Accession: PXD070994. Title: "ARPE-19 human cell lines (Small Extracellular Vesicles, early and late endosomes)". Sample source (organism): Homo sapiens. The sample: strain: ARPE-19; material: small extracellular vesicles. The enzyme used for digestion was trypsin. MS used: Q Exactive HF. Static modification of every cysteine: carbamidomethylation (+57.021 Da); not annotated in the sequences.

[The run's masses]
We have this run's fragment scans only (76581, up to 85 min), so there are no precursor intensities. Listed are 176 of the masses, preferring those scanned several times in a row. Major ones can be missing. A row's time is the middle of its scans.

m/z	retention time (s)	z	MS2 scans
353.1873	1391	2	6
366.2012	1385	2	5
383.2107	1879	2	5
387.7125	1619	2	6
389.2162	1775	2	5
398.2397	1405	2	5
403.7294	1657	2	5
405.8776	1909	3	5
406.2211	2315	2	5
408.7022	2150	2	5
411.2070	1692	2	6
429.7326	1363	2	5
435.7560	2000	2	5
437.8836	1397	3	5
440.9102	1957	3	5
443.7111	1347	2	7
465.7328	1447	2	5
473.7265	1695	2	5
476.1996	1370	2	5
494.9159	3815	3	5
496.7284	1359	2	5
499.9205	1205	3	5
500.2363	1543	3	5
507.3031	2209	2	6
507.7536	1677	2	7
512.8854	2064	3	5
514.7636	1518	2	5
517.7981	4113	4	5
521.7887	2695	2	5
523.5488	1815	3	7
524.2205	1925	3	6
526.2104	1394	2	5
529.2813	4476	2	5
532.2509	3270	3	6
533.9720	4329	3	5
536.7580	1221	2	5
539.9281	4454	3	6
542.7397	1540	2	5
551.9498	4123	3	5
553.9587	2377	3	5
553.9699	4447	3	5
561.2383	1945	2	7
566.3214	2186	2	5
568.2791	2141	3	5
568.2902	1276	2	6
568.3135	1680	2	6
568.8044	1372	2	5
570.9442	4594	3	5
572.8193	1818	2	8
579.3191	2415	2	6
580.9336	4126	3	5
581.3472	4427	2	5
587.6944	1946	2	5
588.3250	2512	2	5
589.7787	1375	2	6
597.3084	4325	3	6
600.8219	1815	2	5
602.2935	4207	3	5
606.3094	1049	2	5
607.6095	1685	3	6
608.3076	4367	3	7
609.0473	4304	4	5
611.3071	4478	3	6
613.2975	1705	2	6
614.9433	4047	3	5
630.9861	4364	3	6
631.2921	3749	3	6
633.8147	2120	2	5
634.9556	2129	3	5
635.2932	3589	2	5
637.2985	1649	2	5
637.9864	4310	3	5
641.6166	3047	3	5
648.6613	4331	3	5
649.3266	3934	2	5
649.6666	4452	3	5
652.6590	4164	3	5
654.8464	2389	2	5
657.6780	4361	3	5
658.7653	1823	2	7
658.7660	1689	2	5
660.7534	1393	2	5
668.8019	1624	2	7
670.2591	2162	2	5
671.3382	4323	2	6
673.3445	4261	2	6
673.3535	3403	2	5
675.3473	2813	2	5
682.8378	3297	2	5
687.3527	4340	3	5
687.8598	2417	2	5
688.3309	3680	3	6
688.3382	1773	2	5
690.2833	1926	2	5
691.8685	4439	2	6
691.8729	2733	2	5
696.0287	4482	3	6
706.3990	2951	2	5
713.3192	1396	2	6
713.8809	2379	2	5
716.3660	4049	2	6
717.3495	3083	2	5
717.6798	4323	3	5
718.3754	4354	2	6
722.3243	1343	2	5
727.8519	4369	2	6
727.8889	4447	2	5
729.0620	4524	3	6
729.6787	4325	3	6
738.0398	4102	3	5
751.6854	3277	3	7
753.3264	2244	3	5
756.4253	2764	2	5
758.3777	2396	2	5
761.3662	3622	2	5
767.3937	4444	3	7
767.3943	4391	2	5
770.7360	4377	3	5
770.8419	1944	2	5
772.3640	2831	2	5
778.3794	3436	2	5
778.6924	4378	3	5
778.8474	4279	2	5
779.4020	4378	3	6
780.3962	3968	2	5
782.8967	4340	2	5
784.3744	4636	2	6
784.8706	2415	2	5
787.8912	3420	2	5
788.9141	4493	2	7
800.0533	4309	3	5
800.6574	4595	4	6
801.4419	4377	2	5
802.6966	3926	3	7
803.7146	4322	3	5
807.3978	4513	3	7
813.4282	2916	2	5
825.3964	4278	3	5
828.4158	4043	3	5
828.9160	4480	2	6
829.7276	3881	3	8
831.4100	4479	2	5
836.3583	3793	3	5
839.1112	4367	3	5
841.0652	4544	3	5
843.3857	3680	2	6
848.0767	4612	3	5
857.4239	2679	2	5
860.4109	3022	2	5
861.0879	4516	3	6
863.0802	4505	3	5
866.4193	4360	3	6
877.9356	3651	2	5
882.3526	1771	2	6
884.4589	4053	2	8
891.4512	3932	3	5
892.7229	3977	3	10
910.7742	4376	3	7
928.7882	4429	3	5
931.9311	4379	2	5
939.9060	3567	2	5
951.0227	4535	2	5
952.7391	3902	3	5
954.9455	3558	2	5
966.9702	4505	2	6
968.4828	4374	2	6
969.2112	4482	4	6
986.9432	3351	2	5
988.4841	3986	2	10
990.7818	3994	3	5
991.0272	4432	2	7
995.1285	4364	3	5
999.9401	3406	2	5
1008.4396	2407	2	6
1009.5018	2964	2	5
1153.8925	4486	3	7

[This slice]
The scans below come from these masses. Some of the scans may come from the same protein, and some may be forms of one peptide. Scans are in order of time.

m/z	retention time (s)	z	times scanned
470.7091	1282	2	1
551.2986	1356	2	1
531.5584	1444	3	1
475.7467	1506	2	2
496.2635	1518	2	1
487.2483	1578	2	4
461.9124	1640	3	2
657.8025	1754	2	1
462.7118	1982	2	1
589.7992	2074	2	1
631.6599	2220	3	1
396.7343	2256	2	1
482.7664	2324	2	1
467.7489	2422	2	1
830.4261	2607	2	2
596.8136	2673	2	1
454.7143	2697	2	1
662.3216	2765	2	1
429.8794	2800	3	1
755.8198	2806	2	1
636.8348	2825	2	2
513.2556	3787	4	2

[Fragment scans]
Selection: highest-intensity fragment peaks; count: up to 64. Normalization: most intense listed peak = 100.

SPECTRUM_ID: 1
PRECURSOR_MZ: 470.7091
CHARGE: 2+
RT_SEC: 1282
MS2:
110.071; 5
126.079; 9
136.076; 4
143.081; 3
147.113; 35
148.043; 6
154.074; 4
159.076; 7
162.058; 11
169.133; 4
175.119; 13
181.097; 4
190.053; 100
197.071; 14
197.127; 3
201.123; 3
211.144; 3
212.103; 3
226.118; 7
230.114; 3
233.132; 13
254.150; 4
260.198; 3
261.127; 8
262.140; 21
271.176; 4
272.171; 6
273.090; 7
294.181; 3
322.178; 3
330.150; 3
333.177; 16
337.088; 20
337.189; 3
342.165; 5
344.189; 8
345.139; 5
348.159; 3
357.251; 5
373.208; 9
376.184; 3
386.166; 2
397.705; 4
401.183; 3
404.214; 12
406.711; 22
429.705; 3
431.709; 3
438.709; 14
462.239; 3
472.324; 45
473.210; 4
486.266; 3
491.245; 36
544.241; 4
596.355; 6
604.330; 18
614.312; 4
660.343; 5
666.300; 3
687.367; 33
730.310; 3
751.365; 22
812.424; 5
Proposed peptide: (+42.01)-M(+15.99)M(+15.99)SIQEK
How sure: 0.85
Source protein: N-acetyltransferase ESCO1 (ESCO1, Q5FWF5)
Assigned peaks:
147.113 → y1+
162.058 → a1+
190.053 → b1+
273.090 → b2-CH4SO+
330.150 → int. M(+15.99)SI-H2O
337.088 → b2+
344.189 → y6-CH4SO++
348.159 → int. M(+15.99)SI
376.184 → y6++
404.214 → y3+
438.709 → precursor-CH4SO++
604.330 → y5+
687.367 → y6-CH4SO+
730.310 → b6-CH4SO+
751.365 → y6+

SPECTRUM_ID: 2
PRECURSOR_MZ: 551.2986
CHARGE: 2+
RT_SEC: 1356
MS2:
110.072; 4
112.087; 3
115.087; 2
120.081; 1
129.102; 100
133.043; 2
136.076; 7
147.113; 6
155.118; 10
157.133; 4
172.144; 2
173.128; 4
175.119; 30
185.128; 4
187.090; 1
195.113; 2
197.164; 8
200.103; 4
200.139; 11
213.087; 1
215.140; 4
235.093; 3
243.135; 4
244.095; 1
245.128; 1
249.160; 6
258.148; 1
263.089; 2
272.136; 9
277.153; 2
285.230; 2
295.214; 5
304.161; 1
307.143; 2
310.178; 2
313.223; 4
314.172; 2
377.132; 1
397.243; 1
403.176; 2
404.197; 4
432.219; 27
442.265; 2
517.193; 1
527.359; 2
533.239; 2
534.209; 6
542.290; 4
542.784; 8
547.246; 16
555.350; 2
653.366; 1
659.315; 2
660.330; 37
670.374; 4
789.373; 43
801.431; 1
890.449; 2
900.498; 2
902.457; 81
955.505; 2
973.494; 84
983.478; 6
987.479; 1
Proposed peptide: KALELDQER
How sure: 0.99
Source protein: Radixin (RDX, P35241)
Assigned peaks:
112.087 → immonium R-NH3
157.133 → int. AL-CO
172.144 → a2+
175.119 → y1+
185.128 → int. AL
200.139 → b2+
215.140 → int. LE-CO
243.135 → int. LE
244.095 → int. DQ
285.230 → a3+
295.214 → b3-H2O+
304.161 → y2+
313.223 → b3+
314.172 → int. ALE
432.219 → y3+
442.265 → b4+
527.359 → a5+
542.290 → precursor-H2O++
542.784 → precursor-NH3++
547.246 → y4+
555.350 → b5+
660.330 → y5+
670.374 → b6+
789.373 → y6+
902.457 → y7+
973.494 → y8+

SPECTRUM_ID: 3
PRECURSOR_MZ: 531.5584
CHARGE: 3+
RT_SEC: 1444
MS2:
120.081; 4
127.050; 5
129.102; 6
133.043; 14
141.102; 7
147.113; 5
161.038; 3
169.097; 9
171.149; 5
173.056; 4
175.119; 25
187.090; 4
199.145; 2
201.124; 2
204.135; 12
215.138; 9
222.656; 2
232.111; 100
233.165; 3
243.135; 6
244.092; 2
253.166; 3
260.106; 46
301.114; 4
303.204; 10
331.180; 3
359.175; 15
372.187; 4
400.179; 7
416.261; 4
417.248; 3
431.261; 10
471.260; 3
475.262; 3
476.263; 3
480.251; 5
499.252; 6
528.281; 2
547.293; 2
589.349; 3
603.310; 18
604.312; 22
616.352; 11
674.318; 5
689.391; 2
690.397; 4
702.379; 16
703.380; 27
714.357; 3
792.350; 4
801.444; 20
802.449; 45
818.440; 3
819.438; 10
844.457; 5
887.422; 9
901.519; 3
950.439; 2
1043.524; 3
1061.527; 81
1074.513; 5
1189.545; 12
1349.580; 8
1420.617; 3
Proposed peptide: GDACDDDIDGDRIR
How sure: 0.90
Source protein: Cartilage oligomeric matrix protein (COMP, P49747)
Assigned peaks:
133.043 → immonium C(cam)
173.056 → b2+
175.119 → y1+
222.656 → y3++
244.092 → b3+
480.251 → y8++
616.352 → y5+
714.357 → y6-NH3+
844.457 → y7+
1074.513 → y9+
1189.545 → y10+
1349.580 → y11+
1420.617 → y12+
Looks chimeric with: CVVVGDGAVGK, charge 2, m/z 530.78; its peaks: y1+ 147.113, y2+ 204.135, b2+ 260.106, y3+ 303.204, b3+ 359.175, y5+ 431.261, y7+ 603.310, y8+ 702.379, y9+ 801.444

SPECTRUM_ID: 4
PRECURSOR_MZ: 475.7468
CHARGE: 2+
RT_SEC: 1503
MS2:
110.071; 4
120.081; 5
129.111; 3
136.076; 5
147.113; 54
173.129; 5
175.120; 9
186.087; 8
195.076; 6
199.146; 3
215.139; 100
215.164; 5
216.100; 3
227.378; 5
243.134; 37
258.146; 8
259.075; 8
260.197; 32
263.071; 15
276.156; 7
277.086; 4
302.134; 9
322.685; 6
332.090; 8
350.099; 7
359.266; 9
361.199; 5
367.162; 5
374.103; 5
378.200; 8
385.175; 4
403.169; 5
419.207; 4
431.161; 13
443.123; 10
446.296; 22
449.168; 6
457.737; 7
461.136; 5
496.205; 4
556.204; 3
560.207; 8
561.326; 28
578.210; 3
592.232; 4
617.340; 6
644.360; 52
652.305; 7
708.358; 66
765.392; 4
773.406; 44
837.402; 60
Proposed peptide: LEM(+15.99)DSVLK
How sure: 0.99
Source protein: Protein crumbs homolog 2 (CRB2, Q5IJ48)
Assigned peaks:
147.113 → y1+
215.139 → a2+
243.134 → b2+
259.075 → int. EM(+15.99)-H2O
260.197 → y2+
263.071 → int. M(+15.99)D
277.086 → int. EM(+15.99)
302.134 → int. DSV
332.090 → int. M(+15.99)DS-H2O
350.099 → int. M(+15.99)DS
359.266 → y3+
419.207 → y7++
446.296 → y4+
449.168 → int. M(+15.99)DSV
561.326 → y5+
592.232 → b5+
644.360 → y6-CH4SO+
708.358 → y6+
773.406 → y7-CH4SO+
837.402 → y7+

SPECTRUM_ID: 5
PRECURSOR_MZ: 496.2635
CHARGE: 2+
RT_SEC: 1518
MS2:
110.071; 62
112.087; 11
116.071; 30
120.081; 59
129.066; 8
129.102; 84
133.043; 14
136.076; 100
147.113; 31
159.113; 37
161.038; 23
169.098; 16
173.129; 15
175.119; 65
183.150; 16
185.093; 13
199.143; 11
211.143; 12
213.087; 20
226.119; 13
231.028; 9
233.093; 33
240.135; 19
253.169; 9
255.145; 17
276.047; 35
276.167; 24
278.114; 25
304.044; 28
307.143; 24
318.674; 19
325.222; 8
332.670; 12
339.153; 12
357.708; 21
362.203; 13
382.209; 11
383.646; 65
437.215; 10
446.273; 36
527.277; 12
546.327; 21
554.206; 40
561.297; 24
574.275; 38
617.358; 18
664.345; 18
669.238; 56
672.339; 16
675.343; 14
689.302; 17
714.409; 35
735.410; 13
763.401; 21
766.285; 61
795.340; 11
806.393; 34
Proposed peptide: YNPAALTNK
How sure: 0.80
Source protein: Intraflagellar transport protein 88 homolog (IFT88, Q13099), if the peptide is right
Assigned peaks:
129.102 → y1-H2O+
136.076 → immonium Y
147.113 → y1+
278.114 → b2+
357.708 → y7++
362.203 → y3+
546.327 → y5+
617.358 → y6+
714.409 → y7+

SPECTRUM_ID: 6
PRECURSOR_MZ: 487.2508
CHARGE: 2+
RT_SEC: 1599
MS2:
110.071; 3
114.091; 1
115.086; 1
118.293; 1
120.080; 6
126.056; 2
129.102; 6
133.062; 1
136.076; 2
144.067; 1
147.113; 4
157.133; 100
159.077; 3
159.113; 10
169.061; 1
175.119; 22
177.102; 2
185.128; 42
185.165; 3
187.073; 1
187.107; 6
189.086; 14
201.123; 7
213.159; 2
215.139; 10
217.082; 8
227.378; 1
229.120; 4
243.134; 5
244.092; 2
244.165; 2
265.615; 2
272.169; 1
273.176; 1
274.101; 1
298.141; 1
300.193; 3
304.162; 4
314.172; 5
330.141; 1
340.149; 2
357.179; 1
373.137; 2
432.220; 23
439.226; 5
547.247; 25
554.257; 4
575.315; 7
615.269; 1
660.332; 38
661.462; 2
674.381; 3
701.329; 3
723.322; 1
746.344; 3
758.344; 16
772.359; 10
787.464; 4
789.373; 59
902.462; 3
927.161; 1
Against scan 2, this peptide measures about 128.10 Da lighter. Shared peaks include scan 2's y1+, y2+, y3+, y4+, y5+, y6+ and y7+. Shifted by that mass: scan 2's b3+ to 185.128 (b2+ here), b4+ to 314.172 (b3+ here).
Proposed peptide: ALELDQER
How sure: 0.99
Source protein: Radixin (RDX, P35241)
Assigned peaks:
157.133 → a2+
175.119 → y1+
185.128 → b2+
201.123 → int. LD-CO
215.139 → int. LE-CO
229.120 → int. LD
243.134 → int. LE
244.092 → int. DQ
265.615 → y4-NH3++
304.162 → y2+
314.172 → b3+
357.179 → int. LDQ
373.137 → int. DQE
432.220 → y3+
547.247 → y4+
660.332 → y5+
789.373 → y6+
902.462 → y7+

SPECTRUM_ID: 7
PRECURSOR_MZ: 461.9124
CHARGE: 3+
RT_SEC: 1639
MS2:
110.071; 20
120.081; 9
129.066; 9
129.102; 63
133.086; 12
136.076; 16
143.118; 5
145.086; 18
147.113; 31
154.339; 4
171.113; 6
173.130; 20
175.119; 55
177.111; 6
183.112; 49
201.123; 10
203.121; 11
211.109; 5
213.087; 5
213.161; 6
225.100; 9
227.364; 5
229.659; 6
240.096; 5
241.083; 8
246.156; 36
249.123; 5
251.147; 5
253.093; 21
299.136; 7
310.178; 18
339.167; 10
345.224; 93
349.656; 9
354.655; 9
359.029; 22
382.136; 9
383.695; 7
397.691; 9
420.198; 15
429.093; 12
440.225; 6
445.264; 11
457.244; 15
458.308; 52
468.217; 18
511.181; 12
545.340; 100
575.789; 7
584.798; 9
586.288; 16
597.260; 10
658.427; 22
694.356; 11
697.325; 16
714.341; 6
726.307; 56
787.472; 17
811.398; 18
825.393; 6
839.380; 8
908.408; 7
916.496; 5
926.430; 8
Proposed peptide: TND(-18.01)QDGLISGILR
How sure: 0.15
Could also be: TNDQD(-18.01)GLISGILR (confidence 0.15); T(-18.01)NDQDGLISGILR (confidence 0.10)
Source protein: TBC1 domain family member 15 (TBC1D15, Q8TC07), if the peptide is right
Assigned peaks, taking the likeliest candidate:
175.119 → y1+
229.659 → y4++
458.308 → y4+
545.340 → y5+
658.427 → y6+
726.307 → b7+
811.398 → a8+
839.380 → b8+
908.408 → b9-H2O+
926.430 → b9+

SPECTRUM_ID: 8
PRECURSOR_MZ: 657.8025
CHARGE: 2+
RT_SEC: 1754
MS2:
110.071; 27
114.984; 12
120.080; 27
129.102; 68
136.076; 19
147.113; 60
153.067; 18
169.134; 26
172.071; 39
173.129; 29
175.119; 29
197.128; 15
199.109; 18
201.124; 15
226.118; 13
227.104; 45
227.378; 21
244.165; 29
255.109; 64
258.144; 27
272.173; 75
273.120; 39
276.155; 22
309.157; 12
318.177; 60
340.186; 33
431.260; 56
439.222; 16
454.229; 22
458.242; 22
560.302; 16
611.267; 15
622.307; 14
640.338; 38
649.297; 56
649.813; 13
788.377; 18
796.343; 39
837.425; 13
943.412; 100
Proposed peptide: GNTVFANGDYEK
How sure: 0.99
Source protein: Intraflagellar transport protein 88 homolog (IFT88, Q13099)
Assigned peaks:
120.080 → immonium F
129.102 → y1-H2O+
136.076 → immonium Y
147.113 → y1+
172.071 → b2+
173.129 → int. TV-CO
201.124 → int. TV
255.109 → b3-H2O+
258.144 → y2-H2O+
273.120 → b3+
276.155 → y2+
439.222 → y3+
611.267 → y5+
649.297 → precursor-NH3++
796.343 → y7+
943.412 → y8+

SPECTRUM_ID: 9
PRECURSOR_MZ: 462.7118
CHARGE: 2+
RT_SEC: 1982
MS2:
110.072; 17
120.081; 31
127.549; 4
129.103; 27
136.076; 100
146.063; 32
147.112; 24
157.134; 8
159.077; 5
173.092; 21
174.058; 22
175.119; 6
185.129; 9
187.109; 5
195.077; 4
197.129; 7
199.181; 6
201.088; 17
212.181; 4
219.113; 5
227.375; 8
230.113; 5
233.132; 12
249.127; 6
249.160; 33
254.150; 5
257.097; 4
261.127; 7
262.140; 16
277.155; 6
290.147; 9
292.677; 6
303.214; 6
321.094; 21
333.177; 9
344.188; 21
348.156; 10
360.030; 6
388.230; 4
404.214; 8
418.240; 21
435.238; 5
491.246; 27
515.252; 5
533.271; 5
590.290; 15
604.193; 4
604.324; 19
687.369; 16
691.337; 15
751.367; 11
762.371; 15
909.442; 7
Relative to scan 1, the neutral mass is about 15.99 Da lighter. The peaks in common include that scan's y1+, y3+, y5+ and y6+. Moved by the same mass: that scan's b1+ to 174.058, b2+ to 321.094.
Proposed peptide: (+42.01)-MM(+15.99)SIQEK
How sure: 0.95
Source protein: N-acetyltransferase ESCO1 (ESCO1, Q5FWF5)
Assigned peaks:
129.103 → y1-H2O+
146.063 → a1+
147.112 → y1+
174.058 → b1+
257.097 → b2-CH4SO+
321.094 → b2+
404.214 → y3+
604.324 → y5+
687.369 → y6-CH4SO+
751.367 → y6+

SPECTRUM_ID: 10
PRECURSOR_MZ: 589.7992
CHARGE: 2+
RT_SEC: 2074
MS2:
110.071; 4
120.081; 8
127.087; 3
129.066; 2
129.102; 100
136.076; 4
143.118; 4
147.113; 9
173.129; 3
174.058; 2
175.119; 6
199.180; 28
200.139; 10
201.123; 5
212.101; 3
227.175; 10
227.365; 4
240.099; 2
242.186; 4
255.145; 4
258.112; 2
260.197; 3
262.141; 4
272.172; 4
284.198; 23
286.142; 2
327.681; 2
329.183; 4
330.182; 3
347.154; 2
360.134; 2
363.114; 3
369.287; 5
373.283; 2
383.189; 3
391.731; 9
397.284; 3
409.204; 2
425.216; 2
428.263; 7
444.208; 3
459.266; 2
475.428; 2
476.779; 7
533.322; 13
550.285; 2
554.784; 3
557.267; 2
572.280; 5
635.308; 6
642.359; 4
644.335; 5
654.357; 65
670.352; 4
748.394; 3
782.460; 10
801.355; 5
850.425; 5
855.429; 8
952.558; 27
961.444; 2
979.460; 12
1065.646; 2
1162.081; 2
Proposed peptide: AKQ(+0.98)DMACLLK
How sure: 0.90
Source protein: Keratin, type II cuticular Hb5 (KRT85, P78386) (or a close relative), a common contaminant
Assigned peaks:
129.102 → y1-H2O+
147.113 → y1+
200.139 → b2+
242.186 → y2-H2O+
260.197 → y2+
329.183 → b3+
373.283 → y3+
444.208 → b4+
533.322 → y4+
850.425 → y7+
961.444 → y8-H2O+
979.460 → y8+

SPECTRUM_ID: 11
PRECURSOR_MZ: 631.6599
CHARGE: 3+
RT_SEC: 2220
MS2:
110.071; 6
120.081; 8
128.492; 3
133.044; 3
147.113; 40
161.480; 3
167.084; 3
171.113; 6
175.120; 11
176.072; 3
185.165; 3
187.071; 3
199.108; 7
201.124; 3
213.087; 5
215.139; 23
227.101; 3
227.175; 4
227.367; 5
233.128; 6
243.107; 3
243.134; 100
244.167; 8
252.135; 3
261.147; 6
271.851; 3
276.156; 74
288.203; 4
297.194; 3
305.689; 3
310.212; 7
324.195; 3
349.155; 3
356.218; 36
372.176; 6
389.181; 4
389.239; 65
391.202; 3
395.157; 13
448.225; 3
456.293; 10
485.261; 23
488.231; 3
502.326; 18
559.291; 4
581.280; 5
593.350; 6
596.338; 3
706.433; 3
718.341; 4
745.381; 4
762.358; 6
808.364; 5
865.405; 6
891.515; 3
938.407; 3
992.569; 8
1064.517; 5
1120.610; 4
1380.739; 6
Proposed peptide: EPADVPYQTGQLHPAIR isolated at M+1
How sure: 0.90
Source protein: Receptor-type tyrosine-protein phosphatase mu (PTPRM, P28827)
Assigned peaks:
110.071 → immonium H
175.120 → y1+
199.108 → a2+
227.101 → b2+
288.203 → y2+
395.157 → b4-H2O+
456.293 → y4+
593.350 → y5+
706.433 → y6+
891.515 → y8+
992.569 → y9+
1120.610 → y10+
1380.739 → y12+

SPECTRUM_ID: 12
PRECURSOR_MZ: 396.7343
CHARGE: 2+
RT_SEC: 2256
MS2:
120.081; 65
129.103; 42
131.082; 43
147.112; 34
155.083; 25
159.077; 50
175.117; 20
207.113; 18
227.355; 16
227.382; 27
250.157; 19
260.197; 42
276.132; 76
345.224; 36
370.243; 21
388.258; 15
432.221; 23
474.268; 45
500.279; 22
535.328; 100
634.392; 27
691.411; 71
Proposed peptide: TGVFQLK
How sure: 0.99
Source protein: Leucine-rich repeat-containing protein 57 (LRRC57, Q8N9N7)
Assigned peaks:
120.081 → immonium F
129.103 → y1-H2O+
131.082 → a2+
147.112 → y1+
159.077 → b2+
260.197 → y2+
276.132 → int. FQ
370.243 → y3-H2O+
388.258 → y3+
535.328 → y4+
634.392 → y5+
691.411 → y6+

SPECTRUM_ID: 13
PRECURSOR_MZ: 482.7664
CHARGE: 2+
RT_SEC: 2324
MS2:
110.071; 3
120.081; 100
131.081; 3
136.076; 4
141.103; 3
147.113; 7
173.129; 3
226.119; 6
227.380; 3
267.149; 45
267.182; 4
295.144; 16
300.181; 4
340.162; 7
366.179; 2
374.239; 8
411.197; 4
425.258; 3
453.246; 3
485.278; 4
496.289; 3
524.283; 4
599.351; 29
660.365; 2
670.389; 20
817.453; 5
Proposed peptide: FFPPKSNK
How sure: 0.90
Source protein: DnaJ homolog subfamily C member 10 (DNAJC10, Q8IXB1)
Assigned peaks:
120.081 → immonium F
147.113 → y1+
267.149 → a2+
295.144 → b2+
524.283 → int. PPKSN
670.389 → y6+
817.453 → y7+

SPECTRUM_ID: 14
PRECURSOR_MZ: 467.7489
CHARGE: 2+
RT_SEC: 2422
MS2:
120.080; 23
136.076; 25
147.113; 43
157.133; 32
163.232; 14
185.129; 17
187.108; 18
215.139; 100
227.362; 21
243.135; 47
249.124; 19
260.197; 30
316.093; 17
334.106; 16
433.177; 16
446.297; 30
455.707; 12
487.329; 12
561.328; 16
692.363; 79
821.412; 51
Relative to scan 4, this peptide measures about 16.00 Da lighter. Recurring here: that scan's b2+, y1+, y2+, y4+ and y5+. Moved by the same mass: scan 4's y6+ to 692.363, y7+ to 821.412.
Proposed peptide: LEMDSVLK
How sure: 0.99
Source protein: Protein crumbs homolog 2 (CRB2, Q5IJ48)
Assigned peaks:
147.113 → y1+
187.108 → int. SV
215.139 → a2+
243.135 → b2+
260.197 → y2+
334.106 → int. MDS
433.177 → int. MDSV
446.297 → y4+
561.328 → y5+
692.363 → y6+
821.412 → y7+

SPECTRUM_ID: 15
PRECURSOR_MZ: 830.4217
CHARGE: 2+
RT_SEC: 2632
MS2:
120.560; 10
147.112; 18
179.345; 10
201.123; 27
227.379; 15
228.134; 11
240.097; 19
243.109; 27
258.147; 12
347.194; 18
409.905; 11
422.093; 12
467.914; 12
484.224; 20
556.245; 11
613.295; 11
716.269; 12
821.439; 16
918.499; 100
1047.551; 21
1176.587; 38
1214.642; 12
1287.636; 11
Proposed peptide: INQQEEPGFEVITR
How sure: 0.90
Source protein: TBC1 domain family member 15 (TBC1D15, Q8TC07)
Assigned peaks:
228.134 → b2+
243.109 → int. NQ
613.295 → b5+
821.439 → y7+
918.499 → y8+
1047.551 → y9+
1176.587 → y10+
1287.636 → y11-NH3+

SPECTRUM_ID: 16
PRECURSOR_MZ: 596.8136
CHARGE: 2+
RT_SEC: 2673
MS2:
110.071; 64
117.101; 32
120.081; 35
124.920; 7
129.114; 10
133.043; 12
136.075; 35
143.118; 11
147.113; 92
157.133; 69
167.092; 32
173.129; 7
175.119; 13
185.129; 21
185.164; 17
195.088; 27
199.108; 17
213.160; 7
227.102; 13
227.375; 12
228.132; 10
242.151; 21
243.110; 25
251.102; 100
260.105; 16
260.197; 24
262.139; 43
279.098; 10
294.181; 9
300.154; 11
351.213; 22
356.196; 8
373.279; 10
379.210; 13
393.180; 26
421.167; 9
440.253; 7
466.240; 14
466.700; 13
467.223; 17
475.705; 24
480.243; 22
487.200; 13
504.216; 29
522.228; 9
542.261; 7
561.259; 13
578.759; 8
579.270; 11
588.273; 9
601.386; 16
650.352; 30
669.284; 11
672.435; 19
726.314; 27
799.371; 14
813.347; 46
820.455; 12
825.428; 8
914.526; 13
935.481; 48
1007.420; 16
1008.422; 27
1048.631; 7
Proposed peptide: DYNQAVEILK
How sure: 0.99
Source protein: Intraflagellar transport protein 88 homolog (IFT88, Q13099)
Assigned peaks:
136.075 → immonium Y
147.113 → y1+
251.102 → a2+
260.197 → y2+
279.098 → b2+
300.154 → int. AVE
373.279 → y3+
601.386 → y5+
672.435 → y6+
914.526 → y8+

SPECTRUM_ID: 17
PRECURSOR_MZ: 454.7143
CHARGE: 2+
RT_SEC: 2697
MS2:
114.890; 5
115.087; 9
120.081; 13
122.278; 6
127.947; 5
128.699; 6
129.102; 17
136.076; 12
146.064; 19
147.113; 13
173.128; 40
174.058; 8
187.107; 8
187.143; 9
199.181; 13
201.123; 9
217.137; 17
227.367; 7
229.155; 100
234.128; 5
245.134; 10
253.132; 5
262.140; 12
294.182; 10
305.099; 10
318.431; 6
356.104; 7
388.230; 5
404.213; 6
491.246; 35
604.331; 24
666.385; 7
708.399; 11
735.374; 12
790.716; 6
Against scan 9, this peptide measures about 16.00 Da lighter. Recurring here: that scan's b1+, y1+, y3+ and y5+. Shifted by that mass: that scan's b2+ to 305.099, y6+ to 735.374.
Proposed peptide: (+42.01)-MMSIQEK
How sure: 0.95
Source protein: N-acetyltransferase ESCO1 (ESCO1, Q5FWF5)
Assigned peaks:
129.102 → y1-H2O+
146.064 → a1+
147.113 → y1+
174.058 → b1+
305.099 → b2+
404.213 → y3+
604.331 → y5+
735.374 → y6+

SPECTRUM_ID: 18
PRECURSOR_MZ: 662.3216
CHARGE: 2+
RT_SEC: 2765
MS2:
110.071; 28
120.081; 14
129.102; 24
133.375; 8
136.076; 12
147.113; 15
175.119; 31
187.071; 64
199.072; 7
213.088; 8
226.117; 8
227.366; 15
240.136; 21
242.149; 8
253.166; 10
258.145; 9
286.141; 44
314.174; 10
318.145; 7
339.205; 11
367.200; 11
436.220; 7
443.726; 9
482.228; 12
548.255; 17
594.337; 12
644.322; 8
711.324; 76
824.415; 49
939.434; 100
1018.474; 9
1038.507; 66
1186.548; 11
Proposed peptide: EGVVDIYNCVR
How sure: 0.99
Source protein: Receptor-type tyrosine-protein phosphatase mu (PTPRM, P28827)
Assigned peaks:
136.076 → immonium Y
175.119 → y1+
187.071 → b2+
258.145 → a3+
286.141 → b3+
314.174 → int. VVD
367.200 → b4-H2O+
482.228 → b5-H2O+
548.255 → y4+
711.324 → y5+
824.415 → y6+
939.434 → y7+
1038.507 → y8+

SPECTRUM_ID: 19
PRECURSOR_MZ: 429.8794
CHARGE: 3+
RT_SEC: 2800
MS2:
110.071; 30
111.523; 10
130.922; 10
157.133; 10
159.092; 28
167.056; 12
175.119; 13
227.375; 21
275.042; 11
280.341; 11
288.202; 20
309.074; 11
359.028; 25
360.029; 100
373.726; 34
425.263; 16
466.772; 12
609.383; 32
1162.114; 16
Proposed peptide: (-17.03)-QDEWHALHLR
How sure: 0.99
Source protein: Transmembrane protein 178B (TMEM178B, H3BS89)
Assigned peaks:
110.071 → immonium H
159.092 → immonium W
175.119 → y1+
288.202 → y2+
373.726 → y6++
425.263 → y3+
466.772 → y7++
609.383 → y5+

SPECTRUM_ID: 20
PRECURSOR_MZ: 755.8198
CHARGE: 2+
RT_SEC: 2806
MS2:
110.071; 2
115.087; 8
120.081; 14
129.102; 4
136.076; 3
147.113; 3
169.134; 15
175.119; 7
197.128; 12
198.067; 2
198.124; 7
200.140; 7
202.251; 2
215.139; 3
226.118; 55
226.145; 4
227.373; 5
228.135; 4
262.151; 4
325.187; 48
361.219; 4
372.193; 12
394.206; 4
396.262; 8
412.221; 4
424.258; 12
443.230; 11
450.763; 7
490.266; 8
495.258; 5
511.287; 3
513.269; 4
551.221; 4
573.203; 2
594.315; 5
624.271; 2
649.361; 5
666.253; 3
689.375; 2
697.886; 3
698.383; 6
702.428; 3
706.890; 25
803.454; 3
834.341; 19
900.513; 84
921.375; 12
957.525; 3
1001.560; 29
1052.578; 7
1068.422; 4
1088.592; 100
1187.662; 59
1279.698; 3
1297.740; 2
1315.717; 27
Proposed peptide: (-17.03)-QLFAM(+15.99)SPADECSR
How sure: 0.90
Source protein: Transmembrane protein 178B (TMEM178B, H3BS89)
Assigned peaks:
120.081 → immonium F
175.119 → y1+
197.128 → a2+
262.151 → y2+
372.193 → b3+
443.230 → b4+
551.221 → y4+
666.253 → y5+
834.341 → y7+
921.375 → y8+
Looks chimeric with: VPQVSTPTLVEVSR, charge 2, m/z 756.43; its peaks: b3+ 325.187, y3+ 361.219, b4+ 424.258, y4+ 490.266, b5+ 511.287, y8+ 900.513, y9+ 1001.560, y10+ 1088.592, y11+ 1187.662, y12+ 1315.717

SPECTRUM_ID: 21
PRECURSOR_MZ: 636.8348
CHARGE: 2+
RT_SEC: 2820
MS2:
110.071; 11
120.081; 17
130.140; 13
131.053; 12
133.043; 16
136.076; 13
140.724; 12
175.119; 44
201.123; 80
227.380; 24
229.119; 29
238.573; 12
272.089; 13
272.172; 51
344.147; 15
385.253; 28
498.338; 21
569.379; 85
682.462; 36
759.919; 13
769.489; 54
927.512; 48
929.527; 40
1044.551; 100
Proposed peptide: VEDCSIALLPR
How sure: 0.99
Source protein: Receptor-type tyrosine-protein phosphatase mu (PTPRM, P28827)
Assigned peaks:
133.043 → immonium C(cam)
175.119 → y1+
201.123 → a2+
229.119 → b2+
272.172 → y2+
344.147 → b3+
385.253 → y3+
498.338 → y4+
569.379 → y5+
682.462 → y6+
769.489 → y7+
929.527 → y8+
1044.551 → y9+

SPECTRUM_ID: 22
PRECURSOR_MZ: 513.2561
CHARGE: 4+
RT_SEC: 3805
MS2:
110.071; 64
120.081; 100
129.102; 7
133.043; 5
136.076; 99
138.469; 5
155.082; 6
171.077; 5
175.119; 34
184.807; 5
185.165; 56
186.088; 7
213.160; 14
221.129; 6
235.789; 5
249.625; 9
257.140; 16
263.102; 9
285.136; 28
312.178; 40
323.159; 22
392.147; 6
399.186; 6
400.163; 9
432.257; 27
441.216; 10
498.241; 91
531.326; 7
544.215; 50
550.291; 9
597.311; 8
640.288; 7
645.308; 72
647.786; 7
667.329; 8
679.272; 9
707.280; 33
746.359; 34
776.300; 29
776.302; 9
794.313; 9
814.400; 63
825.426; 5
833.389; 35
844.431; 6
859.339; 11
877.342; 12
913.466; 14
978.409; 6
Proposed peptide: MIRFVEYYLTSFHEGR isolated at M+2
How sure: 0.60
Source protein: Oxysterol-binding protein-related protein 11 (OSBPL11, Q9BXB4), if the peptide is right
Assigned peaks:
110.071 → immonium H
120.081 → immonium F
136.076 → immonium Y
175.119 → y1+
249.625 → y4++
257.140 → int. FH-CO
285.136 → int. FH
323.159 → y5++
498.241 → y4+
645.308 → y5+
833.389 → y7+

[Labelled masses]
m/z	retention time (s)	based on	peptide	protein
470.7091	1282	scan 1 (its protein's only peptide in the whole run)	(+42.01)-M(+15.99)M(+15.99)SIQEK	ESCO1 (rests on one peptide)
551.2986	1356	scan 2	KALELDQER	RDX
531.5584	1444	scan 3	GDACDDDIDGDRIR	COMP
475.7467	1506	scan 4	LEM(+15.99)DSVLK	CRB2
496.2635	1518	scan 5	YNPAALTNK (uncertain)	IFT88, if the peptide is right
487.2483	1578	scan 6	ALELDQER	RDX
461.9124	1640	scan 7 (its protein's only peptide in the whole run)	TND(-18.01)QDGLISGILR (only a guess)	TBC1D15, if the peptide is right (rests on one peptide)
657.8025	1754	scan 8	GNTVFANGDYEK	IFT88
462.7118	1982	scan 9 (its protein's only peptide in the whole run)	(+42.01)-MM(+15.99)SIQEK	ESCO1 (rests on one peptide)
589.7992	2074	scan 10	AKQ(+0.98)DMACLLK	KRT85 (or a close relative), a contaminant
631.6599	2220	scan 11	EPADVPYQTGQLHPAIR isolated at M+1	PTPRM
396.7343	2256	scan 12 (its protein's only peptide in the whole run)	TGVFQLK	LRRC57 (rests on one peptide)
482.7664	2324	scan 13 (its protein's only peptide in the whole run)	FFPPKSNK	DNAJC10 (rests on one peptide)
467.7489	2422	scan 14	LEMDSVLK	CRB2
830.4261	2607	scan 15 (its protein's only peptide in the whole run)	INQQEEPGFEVITR	TBC1D15 (rests on one peptide)
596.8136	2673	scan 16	DYNQAVEILK	IFT88
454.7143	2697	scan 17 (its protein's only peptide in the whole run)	(+42.01)-MMSIQEK	ESCO1 (rests on one peptide)
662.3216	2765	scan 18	EGVVDIYNCVR	PTPRM
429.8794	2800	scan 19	(-17.03)-QDEWHALHLR	TMEM178B
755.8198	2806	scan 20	(-17.03)-QLFAM(+15.99)SPADECSR	TMEM178B
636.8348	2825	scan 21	VEDCSIALLPR	PTPRM
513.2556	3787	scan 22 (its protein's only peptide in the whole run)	MIRFVEYYLTSFHEGR isolated at M+2 (uncertain)	OSBPL11, if the peptide is right (rests on one peptide)

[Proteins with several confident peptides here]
- Scans 2 and 6: 2 peptides of Radixin (RDX, P35241). These scans cover residues 371-379 of its 583 residues.
- Scans 8 and 16: 2 peptides of Intraflagellar transport protein 88 homolog (IFT88, Q13099). These scans cover residues 430-439 and 491-502 of its 824 residues. Scan 5 may belong here too.
- Scans 11, 18 and 21: 3 peptides of Receptor-type tyrosine-protein phosphatase mu (PTPRM, P28827). These scans cover residues 865-881, 1118-1128 and 1202-1212 of its 1452 residues.
- Scans 19 and 20: 2 peptides of Transmembrane protein 178B (TMEM178B, H3BS89). These scans cover residues 87-99 and 159-168 of its 294 residues.